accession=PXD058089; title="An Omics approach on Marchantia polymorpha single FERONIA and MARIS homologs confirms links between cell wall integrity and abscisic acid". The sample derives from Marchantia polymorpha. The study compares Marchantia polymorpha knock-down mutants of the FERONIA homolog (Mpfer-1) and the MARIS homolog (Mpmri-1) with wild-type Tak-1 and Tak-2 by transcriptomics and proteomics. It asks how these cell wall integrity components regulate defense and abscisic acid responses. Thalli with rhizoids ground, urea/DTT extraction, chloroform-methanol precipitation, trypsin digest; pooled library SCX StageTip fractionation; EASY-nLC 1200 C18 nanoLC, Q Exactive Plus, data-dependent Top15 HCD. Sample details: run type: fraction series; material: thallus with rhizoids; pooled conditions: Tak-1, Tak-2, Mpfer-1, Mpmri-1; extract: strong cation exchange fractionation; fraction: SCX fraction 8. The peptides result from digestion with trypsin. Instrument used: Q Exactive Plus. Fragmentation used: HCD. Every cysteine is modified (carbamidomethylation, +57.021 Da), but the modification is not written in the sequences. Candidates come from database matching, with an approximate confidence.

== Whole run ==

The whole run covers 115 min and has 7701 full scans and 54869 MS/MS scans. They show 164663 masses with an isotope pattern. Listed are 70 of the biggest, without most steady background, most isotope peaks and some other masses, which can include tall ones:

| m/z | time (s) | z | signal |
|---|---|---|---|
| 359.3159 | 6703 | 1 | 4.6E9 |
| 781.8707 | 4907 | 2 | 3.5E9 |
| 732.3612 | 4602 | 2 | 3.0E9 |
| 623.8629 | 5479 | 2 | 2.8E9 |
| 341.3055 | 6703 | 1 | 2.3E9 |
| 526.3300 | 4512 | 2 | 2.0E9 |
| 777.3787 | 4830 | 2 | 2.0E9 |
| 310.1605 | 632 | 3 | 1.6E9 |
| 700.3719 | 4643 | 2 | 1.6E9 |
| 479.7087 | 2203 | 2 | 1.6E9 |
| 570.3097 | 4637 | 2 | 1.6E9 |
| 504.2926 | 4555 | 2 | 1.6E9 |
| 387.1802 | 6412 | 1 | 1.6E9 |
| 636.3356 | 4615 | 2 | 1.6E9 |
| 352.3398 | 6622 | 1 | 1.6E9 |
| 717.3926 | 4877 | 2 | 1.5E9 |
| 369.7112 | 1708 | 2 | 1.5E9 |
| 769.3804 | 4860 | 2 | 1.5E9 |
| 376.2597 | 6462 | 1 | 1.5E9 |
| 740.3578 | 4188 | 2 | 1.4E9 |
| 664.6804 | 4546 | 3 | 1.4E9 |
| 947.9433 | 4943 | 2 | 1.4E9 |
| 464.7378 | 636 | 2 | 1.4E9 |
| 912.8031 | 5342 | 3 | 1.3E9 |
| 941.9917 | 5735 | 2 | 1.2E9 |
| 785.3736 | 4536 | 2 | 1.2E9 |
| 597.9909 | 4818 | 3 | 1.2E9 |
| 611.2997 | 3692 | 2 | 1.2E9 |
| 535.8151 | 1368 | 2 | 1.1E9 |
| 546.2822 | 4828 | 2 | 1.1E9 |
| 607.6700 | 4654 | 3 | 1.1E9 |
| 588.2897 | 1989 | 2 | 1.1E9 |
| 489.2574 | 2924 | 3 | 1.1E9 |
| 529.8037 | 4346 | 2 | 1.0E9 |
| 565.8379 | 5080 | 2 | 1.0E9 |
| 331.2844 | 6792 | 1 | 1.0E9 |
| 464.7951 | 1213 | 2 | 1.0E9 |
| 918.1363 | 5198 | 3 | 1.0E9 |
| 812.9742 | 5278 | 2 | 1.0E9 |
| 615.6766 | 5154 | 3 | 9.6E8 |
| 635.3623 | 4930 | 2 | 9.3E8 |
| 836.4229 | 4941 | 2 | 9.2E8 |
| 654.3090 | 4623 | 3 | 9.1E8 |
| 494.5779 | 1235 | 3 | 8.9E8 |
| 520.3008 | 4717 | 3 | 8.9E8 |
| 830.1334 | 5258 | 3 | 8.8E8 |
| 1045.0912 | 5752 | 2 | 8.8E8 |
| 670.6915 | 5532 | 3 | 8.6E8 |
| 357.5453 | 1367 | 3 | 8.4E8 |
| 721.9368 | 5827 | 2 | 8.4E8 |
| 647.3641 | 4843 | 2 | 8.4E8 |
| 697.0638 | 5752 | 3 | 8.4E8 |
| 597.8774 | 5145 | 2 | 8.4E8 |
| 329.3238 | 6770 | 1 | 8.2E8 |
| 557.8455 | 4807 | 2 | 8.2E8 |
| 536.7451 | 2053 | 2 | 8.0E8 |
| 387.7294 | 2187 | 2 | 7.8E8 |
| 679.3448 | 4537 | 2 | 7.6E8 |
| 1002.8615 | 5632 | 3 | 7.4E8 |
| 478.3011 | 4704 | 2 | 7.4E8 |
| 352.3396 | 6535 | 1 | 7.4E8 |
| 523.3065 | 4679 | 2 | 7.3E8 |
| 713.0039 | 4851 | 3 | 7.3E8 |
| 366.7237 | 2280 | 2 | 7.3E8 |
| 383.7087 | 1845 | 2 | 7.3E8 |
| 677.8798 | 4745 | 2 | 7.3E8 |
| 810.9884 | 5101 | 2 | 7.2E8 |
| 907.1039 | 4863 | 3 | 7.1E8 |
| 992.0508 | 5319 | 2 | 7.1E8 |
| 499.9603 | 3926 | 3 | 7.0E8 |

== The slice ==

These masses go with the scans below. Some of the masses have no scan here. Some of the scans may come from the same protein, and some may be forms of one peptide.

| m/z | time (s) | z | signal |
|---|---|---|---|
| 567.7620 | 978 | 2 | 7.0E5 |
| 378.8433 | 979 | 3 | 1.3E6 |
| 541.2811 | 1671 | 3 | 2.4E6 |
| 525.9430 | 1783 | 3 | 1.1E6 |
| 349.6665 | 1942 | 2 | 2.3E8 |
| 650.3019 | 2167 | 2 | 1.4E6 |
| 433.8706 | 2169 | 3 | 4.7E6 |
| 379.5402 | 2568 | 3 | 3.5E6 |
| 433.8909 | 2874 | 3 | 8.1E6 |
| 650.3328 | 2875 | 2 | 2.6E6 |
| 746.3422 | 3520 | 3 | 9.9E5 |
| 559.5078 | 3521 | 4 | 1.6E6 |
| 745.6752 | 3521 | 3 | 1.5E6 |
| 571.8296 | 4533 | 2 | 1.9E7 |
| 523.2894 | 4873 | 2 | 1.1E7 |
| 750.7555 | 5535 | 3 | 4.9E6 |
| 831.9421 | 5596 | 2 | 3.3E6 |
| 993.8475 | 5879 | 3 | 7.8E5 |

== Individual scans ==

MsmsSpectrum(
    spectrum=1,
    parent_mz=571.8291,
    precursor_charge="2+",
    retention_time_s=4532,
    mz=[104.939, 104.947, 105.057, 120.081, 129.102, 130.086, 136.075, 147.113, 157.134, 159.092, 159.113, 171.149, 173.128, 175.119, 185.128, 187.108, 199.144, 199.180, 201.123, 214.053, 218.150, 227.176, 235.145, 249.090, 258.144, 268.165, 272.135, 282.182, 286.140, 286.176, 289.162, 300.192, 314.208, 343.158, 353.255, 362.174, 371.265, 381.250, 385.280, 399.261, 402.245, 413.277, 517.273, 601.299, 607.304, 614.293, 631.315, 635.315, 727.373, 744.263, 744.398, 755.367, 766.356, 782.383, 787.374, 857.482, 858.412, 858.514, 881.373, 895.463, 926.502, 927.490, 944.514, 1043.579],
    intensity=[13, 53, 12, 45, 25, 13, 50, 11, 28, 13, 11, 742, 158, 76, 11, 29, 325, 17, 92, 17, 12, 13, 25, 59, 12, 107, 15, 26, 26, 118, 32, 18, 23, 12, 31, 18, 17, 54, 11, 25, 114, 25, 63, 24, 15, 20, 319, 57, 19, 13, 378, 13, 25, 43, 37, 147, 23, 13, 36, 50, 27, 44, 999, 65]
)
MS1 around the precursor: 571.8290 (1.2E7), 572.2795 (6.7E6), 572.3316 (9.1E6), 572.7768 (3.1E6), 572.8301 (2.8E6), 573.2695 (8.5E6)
Candidates, best first: {"VVSLLNDLNR": "confident, 99%"}
From: a variant or close relative of Mo25-like protein (Mp_7g00510, A0AAF6BUS1)
Ion assignments: 159.113: int(VS-CO), 171.149: a2, 173.128: int(SL-CO), 175.119: y1, 187.108: int(VS), 199.144: b2, 199.180: int(LL-CO), 201.123: int(SL), 227.176: int(LL), 268.165: b3-H2O, 272.135: y2-NH3, 282.182: int(VSL-H2O), 286.176: b3, 289.162: y2, 300.192: int(VSL), 314.208: int(SLL), 343.158: int(LND), 371.265: a4, 381.250: b4-H2O, 399.261: b4, 402.245: y3, 413.277: int(VSLL), 517.273: y4, 614.293: y5-NH3, 631.315: y5, 727.373: y6-NH3, 744.398: y6, 857.482: y7, 926.502: y8-H2O, 927.490: y8-NH3, 944.514: y8, 1043.579: y9

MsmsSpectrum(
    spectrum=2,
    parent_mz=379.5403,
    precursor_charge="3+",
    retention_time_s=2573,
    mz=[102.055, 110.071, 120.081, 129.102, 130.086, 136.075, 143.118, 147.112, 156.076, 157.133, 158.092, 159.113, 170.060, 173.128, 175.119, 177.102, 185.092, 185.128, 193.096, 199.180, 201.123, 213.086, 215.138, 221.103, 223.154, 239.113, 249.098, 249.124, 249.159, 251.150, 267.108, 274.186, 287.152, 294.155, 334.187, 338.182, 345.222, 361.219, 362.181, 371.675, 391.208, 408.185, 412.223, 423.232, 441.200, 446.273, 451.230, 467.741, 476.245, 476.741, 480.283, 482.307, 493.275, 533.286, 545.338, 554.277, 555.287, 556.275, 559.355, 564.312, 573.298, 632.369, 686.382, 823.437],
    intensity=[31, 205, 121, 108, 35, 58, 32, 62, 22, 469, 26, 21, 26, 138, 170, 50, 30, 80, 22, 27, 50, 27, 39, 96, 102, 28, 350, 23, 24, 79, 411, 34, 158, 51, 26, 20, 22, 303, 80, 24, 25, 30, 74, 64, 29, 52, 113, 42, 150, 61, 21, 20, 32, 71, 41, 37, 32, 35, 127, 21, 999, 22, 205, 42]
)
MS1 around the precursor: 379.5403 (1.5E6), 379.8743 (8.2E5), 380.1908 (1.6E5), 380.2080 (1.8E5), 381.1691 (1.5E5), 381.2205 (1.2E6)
Candidates, best first: {"ALEHIPDSVR": "confident, 99%"}
From: Uncharacterized protein (AXG93_763s1020, A0A176WPN1)
Ion assignments: 102.055: immonium E, 110.071: immonium H, 157.133: a2, 158.092: y1-NH3, 175.119: y1, 185.092: int(PD-CO), 185.128: b2, 213.086: int(PD), 223.154: int(HI-CO), 239.113: int(EH-CO), 249.098: int(EH-H2O), 251.150: int(HI), 267.108: int(EH), 274.186: y2, 287.152: y5++, 361.219: y3, 412.223: y7++, 423.232: a4, 451.230: b4, 467.741: y8-H2O++, 476.245: y4, 476.741: y8++, 493.275: int(LEHI), 533.286: y9++, 555.287: y5-H2O, 556.275: y5-NH3, 564.312: b5, 573.298: y5, 686.382: y6, 823.437: y7

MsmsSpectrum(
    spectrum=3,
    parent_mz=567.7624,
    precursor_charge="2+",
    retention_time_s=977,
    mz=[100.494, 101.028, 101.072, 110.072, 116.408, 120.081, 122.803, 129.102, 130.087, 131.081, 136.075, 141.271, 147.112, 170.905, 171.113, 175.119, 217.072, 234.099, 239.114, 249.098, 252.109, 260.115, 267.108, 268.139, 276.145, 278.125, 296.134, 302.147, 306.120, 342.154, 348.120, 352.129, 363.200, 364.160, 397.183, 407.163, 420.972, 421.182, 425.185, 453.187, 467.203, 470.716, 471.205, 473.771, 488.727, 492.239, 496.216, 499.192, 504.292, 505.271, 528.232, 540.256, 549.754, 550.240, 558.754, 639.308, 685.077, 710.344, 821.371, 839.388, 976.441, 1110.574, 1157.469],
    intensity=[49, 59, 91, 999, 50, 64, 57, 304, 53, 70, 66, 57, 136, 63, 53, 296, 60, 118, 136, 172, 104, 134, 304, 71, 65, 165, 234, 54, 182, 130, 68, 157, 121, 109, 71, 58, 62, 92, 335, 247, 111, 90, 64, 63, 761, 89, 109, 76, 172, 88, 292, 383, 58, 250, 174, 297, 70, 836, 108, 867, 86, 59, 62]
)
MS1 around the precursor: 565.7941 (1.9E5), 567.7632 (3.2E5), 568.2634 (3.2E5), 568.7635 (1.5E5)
Candidates, best first: {"GTHEAFETSR": "confident, 99%"}
From: Actin-related protein 2/3 complex subunit (Mp_4g20510, A0AAF6BBZ8)
Ion assignments: 110.072: immonium H, 120.081: immonium F, 131.081: a2, 175.119: y1, 239.114: int(TH), 249.098: int(HE-H2O), 267.108: int(HE), 268.139: a3, 278.125: b3-H2O, 296.134: b3, 363.200: y3, 407.163: b4-H2O, 488.727: y8++, 492.239: y4, 496.216: b5, 558.754: parent-H2O++, 639.308: y5, 710.344: y6, 821.371: y7-H2O, 839.388: y7, 976.441: y8

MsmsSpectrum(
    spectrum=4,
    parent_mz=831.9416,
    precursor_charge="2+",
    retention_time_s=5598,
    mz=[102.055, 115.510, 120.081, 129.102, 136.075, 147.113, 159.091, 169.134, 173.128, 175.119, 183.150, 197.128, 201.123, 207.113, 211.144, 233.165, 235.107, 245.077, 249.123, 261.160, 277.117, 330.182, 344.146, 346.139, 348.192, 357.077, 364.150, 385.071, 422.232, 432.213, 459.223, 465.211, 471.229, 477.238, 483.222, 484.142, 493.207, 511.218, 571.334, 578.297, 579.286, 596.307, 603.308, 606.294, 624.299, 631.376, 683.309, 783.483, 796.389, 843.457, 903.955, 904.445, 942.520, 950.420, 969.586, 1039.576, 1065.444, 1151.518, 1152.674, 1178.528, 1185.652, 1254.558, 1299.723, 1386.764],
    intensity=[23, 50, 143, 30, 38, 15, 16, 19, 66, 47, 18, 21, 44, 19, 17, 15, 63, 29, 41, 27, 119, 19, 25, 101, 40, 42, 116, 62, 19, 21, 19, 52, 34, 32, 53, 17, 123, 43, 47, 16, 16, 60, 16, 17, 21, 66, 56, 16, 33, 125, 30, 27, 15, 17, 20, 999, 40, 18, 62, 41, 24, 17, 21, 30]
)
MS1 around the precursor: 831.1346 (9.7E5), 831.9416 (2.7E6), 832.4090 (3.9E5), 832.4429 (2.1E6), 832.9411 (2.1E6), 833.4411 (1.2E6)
Candidates, best first: {"FESFIPVPDTLLER": "confident, 99%"}
From: Uncharacterized protein (AXG93_763s1020, A0A176WPN1)
Ion assignments: 102.055: immonium E, 120.081: immonium F, 169.134: int(PV-CO), 175.119: y1, 183.150: int(IP-CO), 197.128: int(PV), 207.113: int(SF-CO), 211.144: int(IP), 233.165: int(FI-CO), 235.107: int(SF), 249.123: a2, 261.160: int(FI), 277.117: b2, 330.182: int(SFI-H2O), 346.139: b3-H2O, 348.192: int(SFI), 364.150: b3, 422.232: y7++, 483.222: a4, 493.207: b4-H2O, 511.218: b4, 596.307: a5, 606.294: b5-H2O, 624.299: b5, 631.376: y5, 843.457: y7, 942.520: y8, 1039.576: y9, 1152.674: y10, 1299.723: y11, 1386.764: y12

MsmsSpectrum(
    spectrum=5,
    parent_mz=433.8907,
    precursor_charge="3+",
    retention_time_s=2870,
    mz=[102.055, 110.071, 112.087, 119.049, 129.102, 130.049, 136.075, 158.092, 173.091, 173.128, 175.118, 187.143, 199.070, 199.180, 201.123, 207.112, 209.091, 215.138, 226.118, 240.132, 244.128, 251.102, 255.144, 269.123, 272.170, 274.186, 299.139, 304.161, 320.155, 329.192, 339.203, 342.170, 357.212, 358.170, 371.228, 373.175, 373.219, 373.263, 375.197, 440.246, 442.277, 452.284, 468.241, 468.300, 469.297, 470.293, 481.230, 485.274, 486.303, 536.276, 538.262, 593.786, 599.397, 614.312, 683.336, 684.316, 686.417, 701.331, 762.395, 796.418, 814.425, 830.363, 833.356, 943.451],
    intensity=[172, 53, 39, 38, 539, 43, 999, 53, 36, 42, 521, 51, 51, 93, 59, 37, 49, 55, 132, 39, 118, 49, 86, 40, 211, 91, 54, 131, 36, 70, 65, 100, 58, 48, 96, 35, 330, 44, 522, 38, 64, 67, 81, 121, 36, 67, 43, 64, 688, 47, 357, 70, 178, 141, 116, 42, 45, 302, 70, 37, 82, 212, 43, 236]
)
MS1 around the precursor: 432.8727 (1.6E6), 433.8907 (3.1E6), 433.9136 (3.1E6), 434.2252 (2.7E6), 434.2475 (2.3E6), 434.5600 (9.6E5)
Candidates, best first: {"LDKLEYYAER": "confident, 99%"}
From: SET domain-containing protein (AXG93_638s1520, A0A176W6S5)
Ion assignments: 102.055: immonium E, 112.087: immonium R-NH3, 136.075: immonium Y, 158.092: y1-NH3, 175.118: y1, 201.123: a2, 244.128: int(DK), 304.161: y2, 339.203: b3-H2O, 357.212: b3, 358.170: y3-NH3, 375.197: y3, 452.284: b4-H2O, 470.293: b4, 536.276: y8++, 538.262: y4, 593.786: y9++, 701.331: y5, 762.395: b6, 830.363: y6, 943.451: y7
Likely interfering peptide: KEINESLLTPR (3+, m/z 433.91): 272.170: y2, 371.228: b3, 373.219: y3, 486.303: y4, 614.312: b5, 686.417: y6, 814.425: b7

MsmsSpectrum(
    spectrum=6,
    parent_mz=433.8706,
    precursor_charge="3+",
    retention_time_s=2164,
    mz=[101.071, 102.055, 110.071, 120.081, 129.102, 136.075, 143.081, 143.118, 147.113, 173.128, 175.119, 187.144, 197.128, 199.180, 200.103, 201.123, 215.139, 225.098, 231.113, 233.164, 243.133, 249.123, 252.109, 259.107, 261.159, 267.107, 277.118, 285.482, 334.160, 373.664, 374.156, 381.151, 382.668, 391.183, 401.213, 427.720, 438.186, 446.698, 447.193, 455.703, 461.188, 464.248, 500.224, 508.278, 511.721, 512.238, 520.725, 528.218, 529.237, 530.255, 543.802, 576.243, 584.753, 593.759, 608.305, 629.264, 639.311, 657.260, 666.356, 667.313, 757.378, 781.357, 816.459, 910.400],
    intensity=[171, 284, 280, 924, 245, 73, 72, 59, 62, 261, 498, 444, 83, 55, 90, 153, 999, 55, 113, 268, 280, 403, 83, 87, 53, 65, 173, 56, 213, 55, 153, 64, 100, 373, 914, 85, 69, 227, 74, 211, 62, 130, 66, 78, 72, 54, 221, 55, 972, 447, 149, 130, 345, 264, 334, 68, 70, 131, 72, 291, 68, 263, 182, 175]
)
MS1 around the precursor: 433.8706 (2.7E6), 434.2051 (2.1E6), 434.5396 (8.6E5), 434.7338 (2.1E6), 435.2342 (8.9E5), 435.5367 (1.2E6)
Candidates, best first: {"LEFENHEPER": "confident, 99%"}
From: Uncharacterized protein (AXG93_763s1020, A0A176WPN1)
Ion assignments: 102.055: immonium E, 110.071: immonium H, 120.081: immonium F, 175.119: y1, 215.139: a2, 243.133: b2, 249.123: int(EF-CO), 252.109: int(NH), 259.107: int(EF-H2O), 267.107: int(HE), 277.118: int(EF), 334.160: y5++, 381.151: int(ENH), 382.668: y6-NH3++, 391.183: y6++, 401.213: y3, 446.698: y7-H2O++, 447.193: y7-NH3++, 455.703: y7++, 520.725: y8-NH3++, 528.218: int(FENH), 529.237: y8++, 530.255: y4, 584.753: y9-H2O++, 593.759: y9++, 667.313: y5, 781.357: y6, 910.400: y7

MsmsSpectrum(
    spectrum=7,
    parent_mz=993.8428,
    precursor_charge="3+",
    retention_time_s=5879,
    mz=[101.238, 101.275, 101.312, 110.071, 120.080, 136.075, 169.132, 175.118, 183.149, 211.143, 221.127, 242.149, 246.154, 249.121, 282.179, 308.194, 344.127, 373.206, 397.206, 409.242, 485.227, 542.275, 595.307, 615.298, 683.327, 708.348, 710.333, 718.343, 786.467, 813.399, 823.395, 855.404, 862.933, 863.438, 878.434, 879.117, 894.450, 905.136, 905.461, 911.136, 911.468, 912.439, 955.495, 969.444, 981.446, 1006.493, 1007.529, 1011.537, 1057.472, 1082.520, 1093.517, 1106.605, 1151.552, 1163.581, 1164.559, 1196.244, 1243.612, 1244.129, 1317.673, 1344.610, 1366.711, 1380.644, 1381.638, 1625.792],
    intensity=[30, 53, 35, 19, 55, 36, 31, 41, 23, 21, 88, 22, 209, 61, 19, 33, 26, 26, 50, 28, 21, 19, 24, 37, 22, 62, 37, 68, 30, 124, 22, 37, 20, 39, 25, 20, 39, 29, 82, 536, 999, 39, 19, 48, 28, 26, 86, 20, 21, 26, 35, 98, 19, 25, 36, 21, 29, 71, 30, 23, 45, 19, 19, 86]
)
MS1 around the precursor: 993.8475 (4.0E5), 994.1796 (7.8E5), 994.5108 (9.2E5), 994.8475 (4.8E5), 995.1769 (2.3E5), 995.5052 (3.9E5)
Candidates, best first: {"TFPPLTGEDLALVPLADFINHGAAASDAR": "confident, 99%"}
From: SET domain-containing protein (AXG93_638s1520, A0A176W6S5)
Ion assignments: 110.071: immonium H, 120.080: immonium F, 175.118: y1, 221.127: a2, 246.154: y2, 249.121: b2, 282.179: int(PLA), 308.194: int(PPL), 397.206: int(PLAD), 409.242: int(PPLT), 485.227: y10++, 595.307: int(PPLTGE), 615.298: y12++, 718.343: y8, 813.399: y16++, 855.404: y9, 862.933: y17++, 863.438: y17++ isotope, 911.136: y27+++, 911.468: y27+++ isotope, 969.444: y10, 1011.537: y20++, 1082.520: y11, 1317.673: y26++, 1344.610: y13, 1625.792: y16

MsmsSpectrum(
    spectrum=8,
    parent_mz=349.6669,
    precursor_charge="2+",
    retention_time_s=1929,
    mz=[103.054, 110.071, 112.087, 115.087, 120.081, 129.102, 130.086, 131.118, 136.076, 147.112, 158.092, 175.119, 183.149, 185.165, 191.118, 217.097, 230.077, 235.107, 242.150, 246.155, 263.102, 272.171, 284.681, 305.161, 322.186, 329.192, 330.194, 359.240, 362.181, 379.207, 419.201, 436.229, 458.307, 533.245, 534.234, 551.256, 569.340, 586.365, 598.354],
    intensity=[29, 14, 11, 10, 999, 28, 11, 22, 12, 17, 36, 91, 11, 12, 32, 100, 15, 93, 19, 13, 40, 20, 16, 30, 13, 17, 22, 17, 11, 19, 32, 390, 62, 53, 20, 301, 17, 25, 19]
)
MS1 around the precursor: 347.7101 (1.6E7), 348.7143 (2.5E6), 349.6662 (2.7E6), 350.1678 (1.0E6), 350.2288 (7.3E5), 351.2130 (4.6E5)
Candidates, best first: no confident match

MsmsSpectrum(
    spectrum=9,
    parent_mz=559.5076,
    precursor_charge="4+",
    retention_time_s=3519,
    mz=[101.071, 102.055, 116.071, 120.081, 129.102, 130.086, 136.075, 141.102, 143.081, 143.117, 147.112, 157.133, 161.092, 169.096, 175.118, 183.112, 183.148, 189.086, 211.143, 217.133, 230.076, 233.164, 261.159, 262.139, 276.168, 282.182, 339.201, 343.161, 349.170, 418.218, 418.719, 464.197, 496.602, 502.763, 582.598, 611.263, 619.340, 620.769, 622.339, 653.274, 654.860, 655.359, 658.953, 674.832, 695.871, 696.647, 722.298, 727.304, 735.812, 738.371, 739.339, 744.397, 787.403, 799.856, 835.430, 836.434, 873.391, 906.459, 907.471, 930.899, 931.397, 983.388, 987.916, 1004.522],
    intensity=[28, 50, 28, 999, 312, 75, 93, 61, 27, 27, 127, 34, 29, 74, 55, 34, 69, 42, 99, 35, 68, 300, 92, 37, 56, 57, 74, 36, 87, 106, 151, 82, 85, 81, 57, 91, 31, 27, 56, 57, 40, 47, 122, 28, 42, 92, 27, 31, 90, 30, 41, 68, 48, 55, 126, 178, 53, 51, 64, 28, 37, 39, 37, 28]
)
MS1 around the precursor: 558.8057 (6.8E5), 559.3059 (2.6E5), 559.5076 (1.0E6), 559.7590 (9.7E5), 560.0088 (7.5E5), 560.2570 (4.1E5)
Candidates, best first: {"FLNDFKTEKEDEQFDSDK": "confident, 99%"}
From: Mo25-like protein (Mp_7g00510, A0AAF6BUS1)
Ion assignments: 101.071: immonium Q, 102.055: immonium E, 120.081: immonium F, 129.102: y1-H2O, 130.086: y1-NH3, 147.112: y1, 230.076: int(ND), 233.164: a2, 261.159: b2, 262.139: y2, 343.161: int(LND), 349.170: y3, 464.197: y4, 582.598: y14+++, 611.263: y5, 620.769: y10++, 658.953: y16+++, 696.647: y17+++, 722.298: y6-NH3, 727.304: y12-NH3++, 735.812: y12++, 799.856: y13++, 873.391: y14++, 930.899: y15++, 931.397: y15++ isotope, 983.388: y8, 987.916: y16++
Likely interfering peptide: LPAPGYLETR (2+, m/z 558.81): 175.118: y1, 211.143: b2, 276.168: y2, 282.182: b3, 738.371: y6, 835.430: y7, 906.459: y8

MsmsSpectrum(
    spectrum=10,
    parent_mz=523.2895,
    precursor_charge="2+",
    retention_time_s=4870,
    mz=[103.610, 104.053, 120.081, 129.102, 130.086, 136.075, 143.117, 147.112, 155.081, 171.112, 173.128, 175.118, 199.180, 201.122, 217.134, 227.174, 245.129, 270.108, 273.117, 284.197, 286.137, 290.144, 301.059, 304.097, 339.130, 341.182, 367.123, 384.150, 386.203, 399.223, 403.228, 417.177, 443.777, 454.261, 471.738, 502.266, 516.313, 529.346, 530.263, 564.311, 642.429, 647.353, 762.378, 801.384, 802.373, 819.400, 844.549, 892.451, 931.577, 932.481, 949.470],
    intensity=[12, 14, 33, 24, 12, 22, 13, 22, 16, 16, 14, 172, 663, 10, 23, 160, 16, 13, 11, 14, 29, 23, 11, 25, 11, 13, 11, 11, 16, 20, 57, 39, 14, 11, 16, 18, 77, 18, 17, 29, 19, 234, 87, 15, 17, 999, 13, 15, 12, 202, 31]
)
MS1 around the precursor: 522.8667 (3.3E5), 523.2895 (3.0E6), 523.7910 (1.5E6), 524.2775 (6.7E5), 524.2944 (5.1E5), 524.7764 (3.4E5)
Candidates, best first: {"LLGDMLLDR": "confident, 99%"}
From: Mo25-like protein (Mp_7g00510, A0AAF6BUS1)
Ion assignments: 104.053: immonium M, 143.117: int(LG-CO), 171.112: int(LG), 175.118: y1, 199.180: a2, 217.134: int(ML-CO), 227.174: b2, 245.129: int(ML), 273.117: y2-NH3, 284.197: b3, 286.137: int(LGD), 290.144: y2, 304.097: int(GDM), 386.203: y3-NH3, 399.223: b4, 403.228: y3, 417.177: int(LGDM), 502.266: a5, 516.313: y4, 530.263: b5, 647.353: y5, 762.378: y6, 801.384: y7-H2O, 802.373: y7-NH3, 819.400: y7, 932.481: y8

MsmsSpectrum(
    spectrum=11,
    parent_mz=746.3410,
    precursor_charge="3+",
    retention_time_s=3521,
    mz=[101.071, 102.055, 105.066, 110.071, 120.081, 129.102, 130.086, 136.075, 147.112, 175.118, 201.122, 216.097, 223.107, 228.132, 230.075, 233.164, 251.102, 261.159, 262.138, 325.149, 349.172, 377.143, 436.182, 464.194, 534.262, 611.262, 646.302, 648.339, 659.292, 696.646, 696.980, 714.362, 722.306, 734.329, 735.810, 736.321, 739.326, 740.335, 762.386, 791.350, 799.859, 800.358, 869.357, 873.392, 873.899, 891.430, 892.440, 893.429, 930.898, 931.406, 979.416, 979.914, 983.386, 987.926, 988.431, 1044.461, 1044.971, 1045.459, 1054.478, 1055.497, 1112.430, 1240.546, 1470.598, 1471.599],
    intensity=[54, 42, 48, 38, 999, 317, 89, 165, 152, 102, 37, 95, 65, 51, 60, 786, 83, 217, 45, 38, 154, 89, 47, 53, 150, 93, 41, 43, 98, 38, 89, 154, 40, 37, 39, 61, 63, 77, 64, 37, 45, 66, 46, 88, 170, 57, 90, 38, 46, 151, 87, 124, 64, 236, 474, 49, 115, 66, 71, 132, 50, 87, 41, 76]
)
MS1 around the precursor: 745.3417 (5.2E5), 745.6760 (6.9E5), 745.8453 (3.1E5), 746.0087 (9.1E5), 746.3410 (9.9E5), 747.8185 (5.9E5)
Candidates, best first: {"FLNDFKTEKEDEQFDSDK selected as M+2": "probable, 90%", "FLN[+0.9840]DFKTEKEDEQFDSDK selected as M+1": "unlikely, 5%"}
From: Mo25-like protein (Mp_7g00510, A0AAF6BUS1)
Ion assignments (top candidate): 101.071: immonium Q, 102.055: immonium E, 120.081: immonium F, 129.102: y1-H2O, 130.086: y1-NH3, 147.112: y1, 228.132: int(LN), 230.075: int(ND), 233.164: a2, 261.159: b2, 262.138: y2, 349.172: y3, 377.143: int(NDF), 464.194: y4, 611.262: y5, 696.646: y17+++, 696.980: y17+++ isotope, 722.306: y6-NH3, 735.810: y12++, 739.326: y6, 740.335: b12-NH3++, 791.350: y13-NH3++, 799.859: y13++, 800.358: y13++ isotope, 873.392: y14++, 873.899: y14++ isotope, 930.898: y15++, 931.406: y15++ isotope, 979.416: y16-NH3++, 979.914: y16-NH3++ isotope, 983.386: y8, 987.926: y16++, 988.431: y16++ isotope, 1044.461: y17++, 1044.971: y17++ isotope, 1112.430: y9, 1240.546: y10, 1470.598: y12, 1471.599: y12 isotope

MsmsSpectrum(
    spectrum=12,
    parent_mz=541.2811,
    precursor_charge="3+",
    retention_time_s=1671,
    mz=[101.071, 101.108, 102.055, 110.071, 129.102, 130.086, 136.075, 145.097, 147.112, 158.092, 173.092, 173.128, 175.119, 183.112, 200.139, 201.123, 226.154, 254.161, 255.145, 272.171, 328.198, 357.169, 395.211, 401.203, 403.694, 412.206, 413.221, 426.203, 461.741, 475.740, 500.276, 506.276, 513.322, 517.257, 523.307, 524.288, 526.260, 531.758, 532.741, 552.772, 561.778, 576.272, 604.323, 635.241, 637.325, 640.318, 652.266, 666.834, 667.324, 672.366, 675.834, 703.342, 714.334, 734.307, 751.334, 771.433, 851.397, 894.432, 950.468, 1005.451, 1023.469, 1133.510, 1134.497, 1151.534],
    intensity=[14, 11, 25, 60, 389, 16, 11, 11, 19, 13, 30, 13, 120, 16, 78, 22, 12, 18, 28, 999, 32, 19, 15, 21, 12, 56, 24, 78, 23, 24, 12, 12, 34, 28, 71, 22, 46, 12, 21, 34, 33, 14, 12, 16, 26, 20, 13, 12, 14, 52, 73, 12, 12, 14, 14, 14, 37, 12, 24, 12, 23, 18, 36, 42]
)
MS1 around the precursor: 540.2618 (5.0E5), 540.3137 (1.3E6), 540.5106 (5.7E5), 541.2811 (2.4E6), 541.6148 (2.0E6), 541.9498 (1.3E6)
Candidates, best first: {"AKQEQEHVTALDPR": "confident, 99%"}
From: Uncharacterized protein (AXG93_763s1020, A0A176WPN1)
Ion assignments: 101.071: immonium Q, 101.108: immonium K, 102.055: immonium E, 110.071: immonium H, 145.097: int(TA-CO), 158.092: y1-NH3, 173.092: int(TA), 173.128: int(VT-CO), 175.119: y1, 183.112: b2-NH3, 200.139: b2, 201.123: int(VT), 254.161: y2-H2O, 255.145: y2-NH3, 272.171: y2, 328.198: b3, 401.203: int(TALD), 426.203: b7++, 475.740: b8++, 500.276: y4, 517.257: b9-H2O++, 526.260: b9++, 552.772: b10-H2O++, 561.778: b10++, 666.834: b12-H2O++, 667.324: b12-NH3++, 672.366: y6, 675.834: b12++, 703.342: y12-NH3++, 714.334: b6, 771.433: y7, 851.397: b7, 950.468: b8

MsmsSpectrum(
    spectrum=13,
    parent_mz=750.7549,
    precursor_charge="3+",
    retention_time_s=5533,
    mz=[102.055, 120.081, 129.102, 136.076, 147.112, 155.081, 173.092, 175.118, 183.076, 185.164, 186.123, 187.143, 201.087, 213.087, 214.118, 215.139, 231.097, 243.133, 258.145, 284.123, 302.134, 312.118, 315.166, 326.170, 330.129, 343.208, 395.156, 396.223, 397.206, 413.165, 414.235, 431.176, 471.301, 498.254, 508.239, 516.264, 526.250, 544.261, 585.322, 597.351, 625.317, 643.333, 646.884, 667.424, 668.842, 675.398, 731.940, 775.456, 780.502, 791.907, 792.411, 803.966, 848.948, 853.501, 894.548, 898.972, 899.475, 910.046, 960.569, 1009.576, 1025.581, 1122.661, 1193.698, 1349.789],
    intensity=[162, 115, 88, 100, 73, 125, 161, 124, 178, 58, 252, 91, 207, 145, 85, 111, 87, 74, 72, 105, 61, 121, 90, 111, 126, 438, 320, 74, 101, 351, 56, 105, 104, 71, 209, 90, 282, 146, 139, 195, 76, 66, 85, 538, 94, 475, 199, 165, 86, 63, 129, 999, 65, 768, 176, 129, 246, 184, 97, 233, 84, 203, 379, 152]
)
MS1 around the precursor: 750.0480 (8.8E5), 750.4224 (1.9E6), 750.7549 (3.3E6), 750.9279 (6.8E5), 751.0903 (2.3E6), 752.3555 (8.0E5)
Candidates, best first: {"EAETLVGSIGVALDNLPVKPAR selected as M+1": "confident, 99%"}
From: SET domain-containing protein (AXG93_638s1520, A0A176W6S5)
Ion assignments: 102.055: a1, 173.092: a2, 175.118: y1, 183.076: b2-H2O, 187.143: int(TL-CO), 201.087: b2, 213.087: int(ET-H2O), 215.139: int(TL), 231.097: int(ET), 258.145: int(GSI), 302.134: a3, 312.118: b3-H2O, 315.166: int(GSIG), 330.129: b3, 343.208: y3, 413.165: b4-H2O, 431.176: b4, 471.301: y4, 516.264: a5, 526.250: b5-H2O, 544.261: b5, 597.351: y11++, 625.317: b6-H2O, 643.333: b6, 646.884: y12++, 667.424: y6, 675.398: y13++, 731.940: y14++, 775.456: y15++, 780.502: y7, 803.966: y16++, 853.501: y17++, 894.548: y8, 910.046: y18++, 960.569: y19++, 1009.576: y9, 1122.661: y10, 1193.698: y11, 1349.789: y13

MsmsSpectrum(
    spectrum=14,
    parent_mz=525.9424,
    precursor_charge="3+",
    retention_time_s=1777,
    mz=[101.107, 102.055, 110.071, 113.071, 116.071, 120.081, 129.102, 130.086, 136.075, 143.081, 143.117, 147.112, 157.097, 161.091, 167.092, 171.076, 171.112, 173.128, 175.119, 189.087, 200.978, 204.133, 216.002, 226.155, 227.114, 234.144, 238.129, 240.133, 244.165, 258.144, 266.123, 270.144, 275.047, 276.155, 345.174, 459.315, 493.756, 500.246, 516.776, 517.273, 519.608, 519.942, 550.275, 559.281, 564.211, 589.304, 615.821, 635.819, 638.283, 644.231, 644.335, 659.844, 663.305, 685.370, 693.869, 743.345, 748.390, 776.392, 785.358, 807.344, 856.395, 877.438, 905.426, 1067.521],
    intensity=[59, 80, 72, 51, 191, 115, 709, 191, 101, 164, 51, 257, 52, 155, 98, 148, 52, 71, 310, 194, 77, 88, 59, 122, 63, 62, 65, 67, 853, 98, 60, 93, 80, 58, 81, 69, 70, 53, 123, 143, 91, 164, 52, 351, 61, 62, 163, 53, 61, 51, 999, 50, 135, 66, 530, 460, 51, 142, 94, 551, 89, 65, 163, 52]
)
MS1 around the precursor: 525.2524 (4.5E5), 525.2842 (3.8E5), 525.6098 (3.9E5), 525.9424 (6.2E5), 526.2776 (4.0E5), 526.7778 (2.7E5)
Candidates, best first: {"STVGIGVEEEDRKR selected as M+1": "probable, 90%"}
From: Uncharacterized protein (AXG93_763s1020, A0A176WPN1)
Ion assignments: 101.107: immonium K, 102.055: immonium E, 161.091: a2, 171.076: b2-H2O, 175.119: y1, 189.087: b2, 240.133: int(TVG-H2O), 258.144: int(TVG), 270.144: b3-H2O, 345.174: b4, 459.315: y3, 519.608: parent-H2O+++, 519.942: parent-H2O+++ isotope, 550.275: y9-H2O++, 559.281: y9++, 615.821: y10++, 635.819: y11-NH3++, 644.335: y11++, 685.370: y5-H2O, 693.869: y12++

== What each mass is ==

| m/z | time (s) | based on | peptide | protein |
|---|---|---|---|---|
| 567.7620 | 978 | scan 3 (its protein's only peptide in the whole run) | GTHEAFETSR | Actin-related protein 2/3 complex subunit (A0AAF6BBZ8) (rests on one peptide) |
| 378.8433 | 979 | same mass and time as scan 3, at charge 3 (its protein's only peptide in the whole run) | GTHEAFETSR | Actin-related protein 2/3 complex subunit (A0AAF6BBZ8) (rests on one peptide) |
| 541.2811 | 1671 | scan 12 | AKQEQEHVTALDPR | Uncharacterized protein (A0A176WPN1) |
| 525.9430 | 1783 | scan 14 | STVGIGVEEEDRKR selected as M+1 | Uncharacterized protein (A0A176WPN1) |
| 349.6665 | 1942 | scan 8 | unknown | - |
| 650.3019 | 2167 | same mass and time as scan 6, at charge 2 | LEFENHEPER | Uncharacterized protein (A0A176WPN1) |
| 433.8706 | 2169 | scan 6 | LEFENHEPER | Uncharacterized protein (A0A176WPN1) |
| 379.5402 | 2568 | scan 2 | ALEHIPDSVR | Uncharacterized protein (A0A176WPN1) |
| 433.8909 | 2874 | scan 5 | LDKLEYYAER | SET domain-containing protein (A0A176W6S5) |
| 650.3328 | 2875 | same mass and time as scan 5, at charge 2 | LDKLEYYAER | SET domain-containing protein (A0A176W6S5) |
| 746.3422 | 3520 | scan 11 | FLNDFKTEKEDEQFDSDK selected as M+2 | Mo25-like protein (A0AAF6BUS1) |
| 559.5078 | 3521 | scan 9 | FLNDFKTEKEDEQFDSDK | Mo25-like protein (A0AAF6BUS1) |
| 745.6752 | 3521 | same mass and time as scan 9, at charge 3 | FLNDFKTEKEDEQFDSDK | Mo25-like protein (A0AAF6BUS1) |
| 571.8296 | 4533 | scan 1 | VVSLLNDLNR | a variant or close relative of Mo25-like protein (A0AAF6BUS1) |
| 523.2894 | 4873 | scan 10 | LLGDMLLDR | Mo25-like protein (A0AAF6BUS1) |
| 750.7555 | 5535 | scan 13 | EAETLVGSIGVALDNLPVKPAR selected as M+1 | SET domain-containing protein (A0A176W6S5) |
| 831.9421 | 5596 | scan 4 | FESFIPVPDTLLER | Uncharacterized protein (A0A176WPN1) |
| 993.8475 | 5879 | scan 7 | TFPPLTGEDLALVPLADFINHGAAASDAR | SET domain-containing protein (A0A176W6S5) |

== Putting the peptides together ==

- Scans 1, 9, 10 and 11: 3 peptides of Mo25-like protein (Mp_7g00510, A0AAF6BUS1) or of its close relatives.
- Scans 2, 4, 6, 12 and 14: 5 peptides of Uncharacterized protein (AXG93_763s1020, A0A176WPN1). These scans cover residues 190-217, 392-401, 524-537 and 647-656 of its 1154 residues.
- Scans 5, 7 and 13: 3 peptides of SET domain-containing protein (AXG93_638s1520, A0A176W6S5). These scans cover residues 84-105, 252-280 and 497-506 of its 527 residues.